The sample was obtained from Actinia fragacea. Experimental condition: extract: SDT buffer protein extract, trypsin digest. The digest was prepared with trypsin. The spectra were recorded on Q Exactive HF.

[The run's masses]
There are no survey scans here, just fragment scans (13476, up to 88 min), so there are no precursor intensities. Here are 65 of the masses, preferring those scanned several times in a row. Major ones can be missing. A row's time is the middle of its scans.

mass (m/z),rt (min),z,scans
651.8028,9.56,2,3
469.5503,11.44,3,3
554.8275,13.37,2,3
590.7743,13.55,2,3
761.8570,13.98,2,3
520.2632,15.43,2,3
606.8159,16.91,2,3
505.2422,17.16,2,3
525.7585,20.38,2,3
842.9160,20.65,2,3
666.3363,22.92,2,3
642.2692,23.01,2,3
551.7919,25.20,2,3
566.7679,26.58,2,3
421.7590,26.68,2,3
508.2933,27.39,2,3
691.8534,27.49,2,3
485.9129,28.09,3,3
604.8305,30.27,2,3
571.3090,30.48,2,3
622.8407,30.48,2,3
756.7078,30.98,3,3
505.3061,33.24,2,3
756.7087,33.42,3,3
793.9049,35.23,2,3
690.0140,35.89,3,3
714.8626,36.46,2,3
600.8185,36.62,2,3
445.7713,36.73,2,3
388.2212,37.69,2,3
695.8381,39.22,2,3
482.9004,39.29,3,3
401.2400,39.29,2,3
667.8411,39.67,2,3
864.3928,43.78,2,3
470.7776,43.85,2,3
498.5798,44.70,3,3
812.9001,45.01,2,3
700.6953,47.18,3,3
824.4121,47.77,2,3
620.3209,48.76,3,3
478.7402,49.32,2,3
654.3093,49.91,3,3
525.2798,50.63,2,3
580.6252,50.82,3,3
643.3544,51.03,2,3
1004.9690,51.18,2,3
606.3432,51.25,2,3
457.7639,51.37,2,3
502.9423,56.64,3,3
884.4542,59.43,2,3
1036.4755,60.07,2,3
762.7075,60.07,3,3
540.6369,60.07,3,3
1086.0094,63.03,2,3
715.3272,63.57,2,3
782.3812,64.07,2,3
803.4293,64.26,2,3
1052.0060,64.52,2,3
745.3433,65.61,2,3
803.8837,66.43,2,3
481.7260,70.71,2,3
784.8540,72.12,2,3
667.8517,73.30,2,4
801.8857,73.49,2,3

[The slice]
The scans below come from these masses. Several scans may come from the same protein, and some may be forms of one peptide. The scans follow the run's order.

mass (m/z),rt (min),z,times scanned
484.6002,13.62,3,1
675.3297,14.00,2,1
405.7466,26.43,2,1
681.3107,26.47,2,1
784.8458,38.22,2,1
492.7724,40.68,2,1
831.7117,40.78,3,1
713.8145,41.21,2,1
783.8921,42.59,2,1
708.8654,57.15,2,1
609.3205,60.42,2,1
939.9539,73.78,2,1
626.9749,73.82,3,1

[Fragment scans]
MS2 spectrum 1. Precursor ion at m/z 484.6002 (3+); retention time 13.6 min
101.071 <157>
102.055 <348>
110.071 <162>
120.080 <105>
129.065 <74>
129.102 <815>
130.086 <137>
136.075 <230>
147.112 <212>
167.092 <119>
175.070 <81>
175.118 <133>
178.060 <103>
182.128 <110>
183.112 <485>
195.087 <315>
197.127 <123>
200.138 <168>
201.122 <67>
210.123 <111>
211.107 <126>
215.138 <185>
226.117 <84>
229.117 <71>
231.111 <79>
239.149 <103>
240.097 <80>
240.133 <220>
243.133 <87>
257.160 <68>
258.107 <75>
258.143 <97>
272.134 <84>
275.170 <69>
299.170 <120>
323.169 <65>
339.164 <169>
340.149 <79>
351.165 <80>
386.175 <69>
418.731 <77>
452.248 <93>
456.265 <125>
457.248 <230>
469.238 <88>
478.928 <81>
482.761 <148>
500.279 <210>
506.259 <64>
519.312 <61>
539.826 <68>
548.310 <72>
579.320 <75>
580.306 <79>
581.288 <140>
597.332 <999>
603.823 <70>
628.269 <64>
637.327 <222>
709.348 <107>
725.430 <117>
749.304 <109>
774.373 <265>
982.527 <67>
Putative peptide: QVEIEQKPPQQK (0.99)
From: AP-1 complex subunit gamma (LOC116289305, A0A6P8HHK9, Actinia tenebrosa)
Peak labels:
y5	597.332
y1-18	129.102
imm. E	102.055
y1	147.112
y4	500.279
b3-18	339.164
a2	200.138
a1	101.071
y8-18^2+	482.761
b5-18	581.288
y1-17	130.086
b2-17	211.107
y5^2+	299.170
y6	725.430
b2-18	210.123
b6-18	709.348
y2-17	258.143
b4-18	452.248
b3-17	340.149
y5-17	580.306
y7-17^2+	418.731
y9^2+	548.310
y10-18^2+	603.823
y2	275.170
y2-18	257.160
y8	982.527
internal PPQ	323.169

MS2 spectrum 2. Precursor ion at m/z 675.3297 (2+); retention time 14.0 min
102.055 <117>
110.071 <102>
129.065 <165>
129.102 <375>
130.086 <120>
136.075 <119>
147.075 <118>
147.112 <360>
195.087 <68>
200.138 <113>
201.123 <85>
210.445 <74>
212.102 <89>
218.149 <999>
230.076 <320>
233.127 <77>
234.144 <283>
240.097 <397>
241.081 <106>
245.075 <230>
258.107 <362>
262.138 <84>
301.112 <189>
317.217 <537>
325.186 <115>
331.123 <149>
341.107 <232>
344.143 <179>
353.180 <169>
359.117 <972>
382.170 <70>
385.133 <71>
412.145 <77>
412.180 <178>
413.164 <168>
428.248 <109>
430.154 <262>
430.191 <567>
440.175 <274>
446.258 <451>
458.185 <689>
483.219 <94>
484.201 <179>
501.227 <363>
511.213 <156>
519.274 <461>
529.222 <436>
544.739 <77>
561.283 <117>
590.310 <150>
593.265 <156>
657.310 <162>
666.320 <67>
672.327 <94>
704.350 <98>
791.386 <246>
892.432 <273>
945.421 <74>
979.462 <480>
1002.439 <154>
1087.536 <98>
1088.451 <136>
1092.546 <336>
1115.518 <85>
Putative peptide: EQISTSNAPSTSK (0.99)
From: F-box only protein 7-like isoform X1 (LOC116292663, A0A6P8HHJ2, Actinia tenebrosa)
Peak labels:
y10	979.462
y5	519.274
b2-18	240.097
y1-18	129.102
b2	258.107
y1	147.112
y11	1092.546
y2	234.144
y9	892.432
y8	791.386
b3-18	353.180
y6	590.310
y1-17	130.086
a1	102.055
b2-17	241.081
y7	704.350
precursor-18^2+	666.320

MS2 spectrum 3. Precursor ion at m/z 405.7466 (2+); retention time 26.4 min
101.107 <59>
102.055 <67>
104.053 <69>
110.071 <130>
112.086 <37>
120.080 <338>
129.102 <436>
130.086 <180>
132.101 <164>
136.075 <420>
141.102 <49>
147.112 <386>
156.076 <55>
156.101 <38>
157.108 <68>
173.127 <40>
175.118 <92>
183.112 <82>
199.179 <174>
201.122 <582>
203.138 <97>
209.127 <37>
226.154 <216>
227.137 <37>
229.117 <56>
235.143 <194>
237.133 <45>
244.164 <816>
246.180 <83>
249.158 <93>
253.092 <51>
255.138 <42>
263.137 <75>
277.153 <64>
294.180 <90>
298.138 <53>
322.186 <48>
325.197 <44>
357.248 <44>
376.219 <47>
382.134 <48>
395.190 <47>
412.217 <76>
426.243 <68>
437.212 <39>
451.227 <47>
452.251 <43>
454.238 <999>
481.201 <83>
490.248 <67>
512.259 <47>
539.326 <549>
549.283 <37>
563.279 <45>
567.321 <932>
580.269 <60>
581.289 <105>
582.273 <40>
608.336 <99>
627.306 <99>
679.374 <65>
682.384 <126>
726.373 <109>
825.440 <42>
Putative peptide: RPAEIPK (0.95)
From: Mammalian ependymin-related protein 1-like (LOC116299581, A0A6P8I695, Actinia tenebrosa)
Peak labels:
b4	454.238
b5	567.321
y2	244.164
a5	539.326
y1-18	129.102
y1	147.112
y2-18	226.154
y1-17	130.086
a4	426.243
imm. E	102.055
imm. K	101.107
internal PAE	298.138
b2-17	237.133
y3	357.248
b3	325.197
b4-17	437.212
y2-17	227.137
imm. R-17	112.086

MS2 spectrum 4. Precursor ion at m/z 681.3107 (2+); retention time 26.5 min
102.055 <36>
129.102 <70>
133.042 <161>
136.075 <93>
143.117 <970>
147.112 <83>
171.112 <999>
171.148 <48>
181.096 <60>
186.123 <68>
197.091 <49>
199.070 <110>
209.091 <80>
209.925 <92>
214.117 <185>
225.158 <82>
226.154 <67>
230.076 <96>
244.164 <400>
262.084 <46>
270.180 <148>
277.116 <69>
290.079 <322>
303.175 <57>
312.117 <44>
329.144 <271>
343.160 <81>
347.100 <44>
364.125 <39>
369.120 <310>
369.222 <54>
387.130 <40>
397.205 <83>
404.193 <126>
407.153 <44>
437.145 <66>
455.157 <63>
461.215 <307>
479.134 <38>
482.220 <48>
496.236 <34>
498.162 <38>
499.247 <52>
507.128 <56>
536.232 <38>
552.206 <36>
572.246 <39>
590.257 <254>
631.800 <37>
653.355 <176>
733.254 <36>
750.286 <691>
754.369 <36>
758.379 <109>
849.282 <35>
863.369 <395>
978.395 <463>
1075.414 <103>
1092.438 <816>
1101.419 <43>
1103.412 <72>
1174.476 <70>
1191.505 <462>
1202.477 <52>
Putative peptide: AVVNDLC[Carbamidomethyl]EGC[Carbamidomethyl]PK (0.99)
From: Uncharacterized protein LOC116306272 (LOC116306272, A0A6P8IXM4, Actinia tenebrosa)
Peak labels:
b2	171.112
a2	143.117
y9	1092.438
y6	750.286
y8	978.395
y10	1191.505
y2	244.164
y7	863.369
internal C[Carbamidomethyl]E	290.079
y4	461.215
internal VND	329.144
y5	590.257
internal VN	214.117
imm. C(cam)	133.042
b3	270.180
y3	404.193
y9-17	1075.414
internal ND	230.076
y1	147.112
internal NDL	343.160
y1-18	129.102
y10-17	1174.476
internal VN-28	186.123
y2-18	226.154
internal C[Carbamidomethyl]EGC[Carbamidomethyl]	507.128
b5	499.247
b5-17	482.220
internal C[Carbamidomethyl]E-28	262.084
internal C[Carbamidomethyl]EG	347.100
b10-17	1101.419
y5-18	572.246
y6-17	733.254
imm. E	102.055

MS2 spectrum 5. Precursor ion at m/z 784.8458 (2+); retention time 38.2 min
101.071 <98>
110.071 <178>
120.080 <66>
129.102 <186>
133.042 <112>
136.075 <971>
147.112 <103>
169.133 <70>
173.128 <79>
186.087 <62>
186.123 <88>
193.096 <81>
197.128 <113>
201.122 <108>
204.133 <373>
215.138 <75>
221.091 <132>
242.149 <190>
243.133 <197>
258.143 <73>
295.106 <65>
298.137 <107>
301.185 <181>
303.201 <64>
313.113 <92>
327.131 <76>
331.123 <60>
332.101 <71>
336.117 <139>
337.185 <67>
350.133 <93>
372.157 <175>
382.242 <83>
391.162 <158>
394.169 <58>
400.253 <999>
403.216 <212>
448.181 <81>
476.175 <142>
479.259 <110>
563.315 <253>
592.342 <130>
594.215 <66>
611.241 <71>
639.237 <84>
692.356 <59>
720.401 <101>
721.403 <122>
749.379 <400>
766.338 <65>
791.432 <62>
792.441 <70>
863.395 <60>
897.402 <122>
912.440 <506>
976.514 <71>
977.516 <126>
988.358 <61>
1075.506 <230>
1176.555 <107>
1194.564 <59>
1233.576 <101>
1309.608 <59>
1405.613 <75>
Putative peptide: YGDGTYYGEYPVGK (0.99)
From: Uncharacterized protein LOC116306272 (LOC116306272, A0A6P8IXM4, Actinia tenebrosa)
Peak labels:
y4	400.253
imm. Y	136.075
y8	912.440
y7	749.379
y2	204.133
y5	563.315
y9	1075.506
y1-18	129.102
b5-18	476.175
b3	336.117
b2	221.091
internal PV	197.128
y10	1176.555
y1	147.112
y11	1233.576
internal YGE	350.133
y2-18	186.123
b6-18	639.237
y4-18	382.242
a2	193.096
internal YY	327.131
y13	1405.613
internal PV-28	169.133
y3	303.201
b9-18	988.358
internal GDGT	331.123
y6	692.356

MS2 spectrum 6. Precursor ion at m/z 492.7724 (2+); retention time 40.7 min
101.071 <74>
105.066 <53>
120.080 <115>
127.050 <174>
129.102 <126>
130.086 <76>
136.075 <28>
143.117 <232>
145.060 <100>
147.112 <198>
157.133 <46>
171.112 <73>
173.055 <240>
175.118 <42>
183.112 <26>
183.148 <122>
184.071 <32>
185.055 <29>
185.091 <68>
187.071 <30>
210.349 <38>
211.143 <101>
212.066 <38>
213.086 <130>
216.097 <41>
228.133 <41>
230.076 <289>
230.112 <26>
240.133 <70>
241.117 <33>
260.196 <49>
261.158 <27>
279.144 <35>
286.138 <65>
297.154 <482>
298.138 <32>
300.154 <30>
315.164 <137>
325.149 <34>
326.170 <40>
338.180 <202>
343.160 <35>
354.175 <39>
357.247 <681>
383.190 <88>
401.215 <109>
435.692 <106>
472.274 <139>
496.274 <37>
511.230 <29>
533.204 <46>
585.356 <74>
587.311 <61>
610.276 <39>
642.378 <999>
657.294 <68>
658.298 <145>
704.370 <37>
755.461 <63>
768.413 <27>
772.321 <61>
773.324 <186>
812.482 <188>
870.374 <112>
Putative peptide: GDGLGLDPIK (0.99)
From: Uncharacterized protein LOC116306272 (LOC116306272, A0A6P8IXM4, Actinia tenebrosa)
Peak labels:
y6	642.378
y3	357.247
b3	230.076
b2	173.055
internal GL-28	143.117
y1	147.112
y8	812.482
y4	472.274
a4	315.164
internal DP	213.086
y1-18	129.102
internal PI-28	183.148
internal PI	211.143
a2	145.060
internal GLDP	383.190
y1-17	130.086
y5	585.356
internal GL	171.112
internal DP-28	185.091
internal DGL	286.138
y7	755.461
y2	260.196
internal GLG	228.133
internal LDP	326.170
b7-18	610.276
b3-18	212.066
b4	343.160
b4-18	325.149

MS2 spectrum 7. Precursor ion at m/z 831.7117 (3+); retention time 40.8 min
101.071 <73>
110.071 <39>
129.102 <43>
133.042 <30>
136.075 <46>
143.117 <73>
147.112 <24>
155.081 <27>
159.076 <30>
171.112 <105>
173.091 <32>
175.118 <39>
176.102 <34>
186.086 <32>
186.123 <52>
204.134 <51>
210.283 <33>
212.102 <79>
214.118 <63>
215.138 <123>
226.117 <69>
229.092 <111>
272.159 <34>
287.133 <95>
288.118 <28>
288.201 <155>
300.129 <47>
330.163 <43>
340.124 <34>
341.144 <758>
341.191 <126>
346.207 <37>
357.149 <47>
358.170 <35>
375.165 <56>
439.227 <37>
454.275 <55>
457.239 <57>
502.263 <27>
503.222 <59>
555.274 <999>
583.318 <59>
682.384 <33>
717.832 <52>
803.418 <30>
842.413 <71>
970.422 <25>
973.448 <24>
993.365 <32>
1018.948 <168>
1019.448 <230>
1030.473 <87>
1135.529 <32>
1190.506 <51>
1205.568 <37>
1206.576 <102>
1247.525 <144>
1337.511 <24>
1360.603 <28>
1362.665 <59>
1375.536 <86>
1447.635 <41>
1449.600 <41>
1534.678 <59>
Putative peptide: VATGQPNYQSSLGC[Carbamidomethyl]GMC[Carbamidomethyl]VEIHGK (0.99)
From: Uncharacterized protein LOC116306272 (LOC116306272, A0A6P8IXM4, Actinia tenebrosa)
Peak labels:
y18^2+ iso1	1019.448
y18^2+	1018.948
y11	1247.525
y3	341.191
b2	171.112
internal TGQ	287.133
y9	1030.473
a2	143.117
imm. Q	101.071
y7	842.413
internal QPNY	503.222
y14	1534.678
y5	583.318
b5	457.239
internal PNY	375.165
y4	454.275
y2-18	186.123
y2	204.134
y10	1190.506
imm. Y	136.075
y1-18	129.102
y13	1447.635
imm. H	110.071
b5-18	439.227
internal ATGQ	358.170
b3	272.159
y6	682.384
imm. C(cam)	133.042
y12	1360.603
y17^2+	970.422
y1	147.112
y8	973.448

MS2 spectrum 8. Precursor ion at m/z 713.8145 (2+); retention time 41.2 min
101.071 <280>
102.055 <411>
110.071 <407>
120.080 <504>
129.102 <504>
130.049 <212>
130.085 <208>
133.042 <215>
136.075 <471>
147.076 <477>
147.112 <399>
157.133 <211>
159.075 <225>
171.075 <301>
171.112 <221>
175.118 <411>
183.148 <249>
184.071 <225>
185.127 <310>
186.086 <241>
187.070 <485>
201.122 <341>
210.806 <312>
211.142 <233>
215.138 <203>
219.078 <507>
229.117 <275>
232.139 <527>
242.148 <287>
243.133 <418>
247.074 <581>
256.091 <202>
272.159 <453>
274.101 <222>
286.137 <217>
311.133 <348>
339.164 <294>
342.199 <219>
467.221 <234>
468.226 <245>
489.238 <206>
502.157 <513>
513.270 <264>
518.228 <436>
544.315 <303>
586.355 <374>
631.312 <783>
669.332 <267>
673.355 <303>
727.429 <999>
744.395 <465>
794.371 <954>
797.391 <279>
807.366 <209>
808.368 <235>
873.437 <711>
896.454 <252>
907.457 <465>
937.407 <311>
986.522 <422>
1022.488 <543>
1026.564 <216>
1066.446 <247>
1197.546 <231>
Putative peptide: EGSMDLYINGDGR (0.99)
From: Uncharacterized protein LOC116306272 (LOC116306272, A0A6P8IXM4, Actinia tenebrosa)
Peak labels:
y7	794.371
y6	631.312
y9	1022.488
y2	232.139
b5-18	502.157
b2	187.070
imm. Y	136.075
y8	907.457
y5	518.228
y1	175.118
a1	102.055
a2	159.075
b3	274.101
b3-18	256.091

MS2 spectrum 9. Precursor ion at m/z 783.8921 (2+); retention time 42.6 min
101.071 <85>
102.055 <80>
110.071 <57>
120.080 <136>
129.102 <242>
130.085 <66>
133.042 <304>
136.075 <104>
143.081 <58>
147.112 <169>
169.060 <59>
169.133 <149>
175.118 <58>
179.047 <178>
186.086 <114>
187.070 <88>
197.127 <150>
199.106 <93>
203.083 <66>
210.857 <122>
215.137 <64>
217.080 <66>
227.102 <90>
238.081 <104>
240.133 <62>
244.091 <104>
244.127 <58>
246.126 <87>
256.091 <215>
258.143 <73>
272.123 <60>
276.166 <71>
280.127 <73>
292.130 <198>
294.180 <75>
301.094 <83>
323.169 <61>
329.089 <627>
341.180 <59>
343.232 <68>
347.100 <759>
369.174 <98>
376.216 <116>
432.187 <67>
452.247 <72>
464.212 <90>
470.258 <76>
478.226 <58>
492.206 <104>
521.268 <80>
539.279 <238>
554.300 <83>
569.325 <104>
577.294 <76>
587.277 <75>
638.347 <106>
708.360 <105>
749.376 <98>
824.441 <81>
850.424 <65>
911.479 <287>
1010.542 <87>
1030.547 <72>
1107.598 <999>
Putative peptide: EGC[Carbamidomethyl]IPVSSVVYTQK (0.99)
From: Mammalian ependymin-related protein 1-like (LOC116299581, A0A6P8I695, Actinia tenebrosa)
Peak labels:
y10	1107.598
b3	347.100
b3-18	329.089
imm. C(cam)	133.042
y8	911.479
y1-18	129.102
y4	539.279
y1	147.112
internal PV	197.127
internal PV-28	169.133
y3	376.216
y5	638.347
imm. Y	136.075
internal PVSSVV	569.325
b2	187.070
y9	1010.542
imm. Q	101.071
y10^2+	554.300
y7	824.441
a1	102.055
y4-18	521.268
internal PVSSV	470.258
y2-17	258.143
y1-17	130.085
b2-18	169.060

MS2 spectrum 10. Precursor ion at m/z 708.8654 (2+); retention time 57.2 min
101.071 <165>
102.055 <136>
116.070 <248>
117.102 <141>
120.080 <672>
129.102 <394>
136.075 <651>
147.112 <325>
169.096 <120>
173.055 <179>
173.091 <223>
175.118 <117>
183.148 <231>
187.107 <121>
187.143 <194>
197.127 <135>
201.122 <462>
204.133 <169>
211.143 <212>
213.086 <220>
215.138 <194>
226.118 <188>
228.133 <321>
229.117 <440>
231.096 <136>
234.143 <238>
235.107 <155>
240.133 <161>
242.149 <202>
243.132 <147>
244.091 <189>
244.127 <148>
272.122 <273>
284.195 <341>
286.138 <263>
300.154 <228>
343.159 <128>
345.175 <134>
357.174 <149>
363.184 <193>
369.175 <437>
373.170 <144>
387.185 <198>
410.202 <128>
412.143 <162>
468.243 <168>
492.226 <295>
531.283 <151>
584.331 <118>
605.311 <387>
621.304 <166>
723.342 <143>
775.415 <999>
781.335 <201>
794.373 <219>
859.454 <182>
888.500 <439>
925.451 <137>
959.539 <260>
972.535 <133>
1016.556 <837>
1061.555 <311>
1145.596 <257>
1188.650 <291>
Putative peptide: GDVEGALGILEESK (0.99)
From: Leucine-rich PPR motif-containing protein, mitochondrial-like (LOC116300072, A0A6P8IET1, Actinia tenebrosa)
Peak labels:
y7	775.415
y10	1016.556
y8	888.500
y1-18	129.102
y5	605.311
internal LGI	284.195
y1	147.112
y4	492.226
b3	272.122
internal VEG	286.138
y9	959.539
y11	1145.596
y2	234.143
internal GAL	242.149
y3	363.184
b2	173.055
internal VEGA	357.174
a3	244.127
imm. E	102.055
y3-18	345.175

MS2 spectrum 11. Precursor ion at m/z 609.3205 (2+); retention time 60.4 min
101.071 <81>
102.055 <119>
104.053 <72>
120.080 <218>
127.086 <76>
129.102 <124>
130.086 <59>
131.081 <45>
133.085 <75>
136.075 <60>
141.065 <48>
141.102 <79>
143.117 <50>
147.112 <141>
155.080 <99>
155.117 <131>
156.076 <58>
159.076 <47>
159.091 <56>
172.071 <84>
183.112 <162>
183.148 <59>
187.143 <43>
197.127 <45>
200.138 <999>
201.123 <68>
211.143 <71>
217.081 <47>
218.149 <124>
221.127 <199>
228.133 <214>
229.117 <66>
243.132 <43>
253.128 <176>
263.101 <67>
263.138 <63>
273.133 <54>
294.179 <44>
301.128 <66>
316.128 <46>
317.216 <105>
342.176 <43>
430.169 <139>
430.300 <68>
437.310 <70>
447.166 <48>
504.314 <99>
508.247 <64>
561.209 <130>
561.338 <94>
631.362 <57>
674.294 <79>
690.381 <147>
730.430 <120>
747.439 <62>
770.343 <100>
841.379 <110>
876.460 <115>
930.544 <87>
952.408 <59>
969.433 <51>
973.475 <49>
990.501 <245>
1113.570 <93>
Putative peptide: NINWEMLVAK (0.99)
From: Serine/threonine-protein kinase Sgk1-like isoform X1 (LOC116294059, A0A6P8HQR3, Actinia tenebrosa)
Peak labels:
a2	200.138
y8	990.501
b2	228.133
y6	690.381
y1	147.112
internal NWE	430.169
internal NWEM	561.209
y1-18	129.102
y2	218.149
imm. E	102.055
y7	876.460
y3	317.216
y5	561.338
imm. M	104.053
y2-17	201.123
y4	430.300
internal NW	301.128
y1-17	130.086
imm. W	159.091
internal NW-28	273.133
y8-17	973.475
internal WEM	447.166
internal WE	316.128
b3	342.176

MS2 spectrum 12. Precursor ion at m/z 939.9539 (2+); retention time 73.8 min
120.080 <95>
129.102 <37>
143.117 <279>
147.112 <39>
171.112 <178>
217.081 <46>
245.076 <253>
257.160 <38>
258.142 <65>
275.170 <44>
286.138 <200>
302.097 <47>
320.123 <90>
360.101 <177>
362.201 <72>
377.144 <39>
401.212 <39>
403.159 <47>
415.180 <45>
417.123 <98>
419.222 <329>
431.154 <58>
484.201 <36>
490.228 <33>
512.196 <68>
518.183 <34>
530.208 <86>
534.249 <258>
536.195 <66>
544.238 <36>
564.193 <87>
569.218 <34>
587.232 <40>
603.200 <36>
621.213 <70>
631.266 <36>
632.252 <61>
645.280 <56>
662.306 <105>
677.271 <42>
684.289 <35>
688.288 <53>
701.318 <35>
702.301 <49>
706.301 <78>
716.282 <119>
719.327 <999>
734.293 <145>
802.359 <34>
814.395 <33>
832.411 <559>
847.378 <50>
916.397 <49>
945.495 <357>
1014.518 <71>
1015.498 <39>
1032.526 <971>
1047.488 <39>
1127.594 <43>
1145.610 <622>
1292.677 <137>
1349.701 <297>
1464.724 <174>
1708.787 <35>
Putative peptide: GIDEDGFLSLLGQDGSQK (0.99)
From: Eukaryotic translation initiation factor 5A (LOC116291404, A0A6P8HHL6, Actinia tenebrosa)
Peak labels:
y7	719.327
y10	1032.526
y11	1145.610
y8	832.411
y9	945.495
y4	419.222
y13	1349.701
a2	143.117
y5	534.249
internal DE	245.076
b3	286.138
b2	171.112
internal DED	360.101
y14	1464.724
b7	734.293
y12	1292.677
b7-18	716.282
y6	662.306
internal DEDG	417.123
imm. F	120.080
internal DGF	320.123
b5	530.208
a7	706.301
y3	362.201
y10-18	1014.518
b5-18	512.196
a3	258.142
y6-17	645.280
b8	847.378
b9-18	916.397
y7-17	702.301
internal EDG	302.097
internal DE-28	217.081
b4	415.180
y2	275.170
y11-18	1127.594
b6	587.232
y1	147.112
y4-18	401.212
y10-17	1015.498
b10	1047.488
y2-18	257.160
y1-18	129.102
y7-18	701.318
y16	1708.787
b6-18	569.218
y8-18	814.395

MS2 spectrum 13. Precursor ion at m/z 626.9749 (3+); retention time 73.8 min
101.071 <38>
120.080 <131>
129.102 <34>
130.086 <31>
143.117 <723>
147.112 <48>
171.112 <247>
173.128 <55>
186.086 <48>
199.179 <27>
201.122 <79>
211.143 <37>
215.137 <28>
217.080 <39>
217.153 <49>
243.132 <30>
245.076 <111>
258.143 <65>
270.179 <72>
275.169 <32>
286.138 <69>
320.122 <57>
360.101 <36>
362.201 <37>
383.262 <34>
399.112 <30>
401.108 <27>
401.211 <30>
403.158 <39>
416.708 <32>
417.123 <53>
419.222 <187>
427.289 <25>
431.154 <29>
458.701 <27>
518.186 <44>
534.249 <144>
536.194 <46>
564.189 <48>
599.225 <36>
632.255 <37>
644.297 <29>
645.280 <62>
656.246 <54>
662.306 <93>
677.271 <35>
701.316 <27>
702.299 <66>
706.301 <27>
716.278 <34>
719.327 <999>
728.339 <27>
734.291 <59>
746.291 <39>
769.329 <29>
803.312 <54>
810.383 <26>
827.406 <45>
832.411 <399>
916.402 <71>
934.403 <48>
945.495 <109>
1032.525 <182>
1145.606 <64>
Same neutral mass as scan 12, in a different charge state and at about the same time. The peaks in common include scan 12's y4, y5, y6, y7, y8, y9, y10 and y11.
Putative peptide: GIDEDGFLSLLGQDGSQK (0.99)
From: Eukaryotic translation initiation factor 5A (LOC116291404, A0A6P8HHL6, Actinia tenebrosa)
Peak labels:
y7	719.327
a2	143.117
y8	832.411
b2	171.112
y4	419.222
y10	1032.525
y5	534.249
imm. F	120.080
internal DE	245.076
y9	945.495
y6	662.306
internal LS	201.122
b9-18	916.402
b3	286.138
y7-17	702.299
a3	258.143
y11	1145.606
y6-17	645.280
b7	734.291
internal DGF	320.122
internal LS-28	173.128
internal DEDG	417.123
y1	147.112
internal GQ	186.086
b9	934.403
internal DE-28	217.080
imm. Q	101.071
y3	362.201
internal DED	360.101
b7-18	716.278
y1-18	129.102
y2	275.169
y8^2+	416.708
y1-17	130.086
y4-18	401.211
y6-18	644.297
a7	706.301
y7-18	701.316
internal LSLL	427.289

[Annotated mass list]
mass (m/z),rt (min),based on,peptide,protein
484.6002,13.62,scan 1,QVEIEQKPPQQK,AP-1 complex subunit gamma (A0A6P8HHK9)
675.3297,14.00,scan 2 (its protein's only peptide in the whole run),EQISTSNAPSTSK,F-box only protein 7-like isoform X1 (A0A6P8HHJ2) (rests on one peptide)
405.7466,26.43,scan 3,RPAEIPK,Mammalian ependymin-related protein 1-like (A0A6P8I695)
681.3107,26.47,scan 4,AVVNDLC[Carbamidomethyl]EGC[Carbamidomethyl]PK,Uncharacterized protein LOC116306272 (A0A6P8IXM4)
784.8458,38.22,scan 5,YGDGTYYGEYPVGK,Uncharacterized protein LOC116306272 (A0A6P8IXM4)
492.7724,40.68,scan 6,GDGLGLDPIK,Uncharacterized protein LOC116306272 (A0A6P8IXM4)
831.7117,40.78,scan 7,VATGQPNYQSSLGC[Carbamidomethyl]GMC[Carbamidomethyl]VEIHGK,Uncharacterized protein LOC116306272 (A0A6P8IXM4)
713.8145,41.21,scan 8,EGSMDLYINGDGR,Uncharacterized protein LOC116306272 (A0A6P8IXM4)
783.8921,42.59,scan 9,EGC[Carbamidomethyl]IPVSSVVYTQK,Mammalian ependymin-related protein 1-like (A0A6P8I695)
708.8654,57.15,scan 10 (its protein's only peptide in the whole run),GDVEGALGILEESK,"Leucine-rich PPR motif-containing protein, mitochondrial-like (A0A6P8IET1) (rests on one peptide)"
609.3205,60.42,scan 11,NINWEMLVAK,Serine/threonine-protein kinase Sgk1-like isoform X1 (A0A6P8HQR3)
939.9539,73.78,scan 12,GIDEDGFLSLLGQDGSQK,Eukaryotic translation initiation factor 5A (A0A6P8HHL6)
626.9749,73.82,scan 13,GIDEDGFLSLLGQDGSQK,Eukaryotic translation initiation factor 5A (A0A6P8HHL6)

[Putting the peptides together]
- Scans 3 and 9: 2 peptides of Mammalian ependymin-related protein 1-like (LOC116299581, A0A6P8I695, Actinia tenebrosa). These scans cover residues 106-112 and 156-169 of its 209 residues.
- Scans 4, 5, 6, 7 and 8: 5 peptides of Uncharacterized protein LOC116306272 (LOC116306272, A0A6P8IXM4, Actinia tenebrosa). These scans cover residues 43-56, 76-108 and 113-137 of its 376 residues.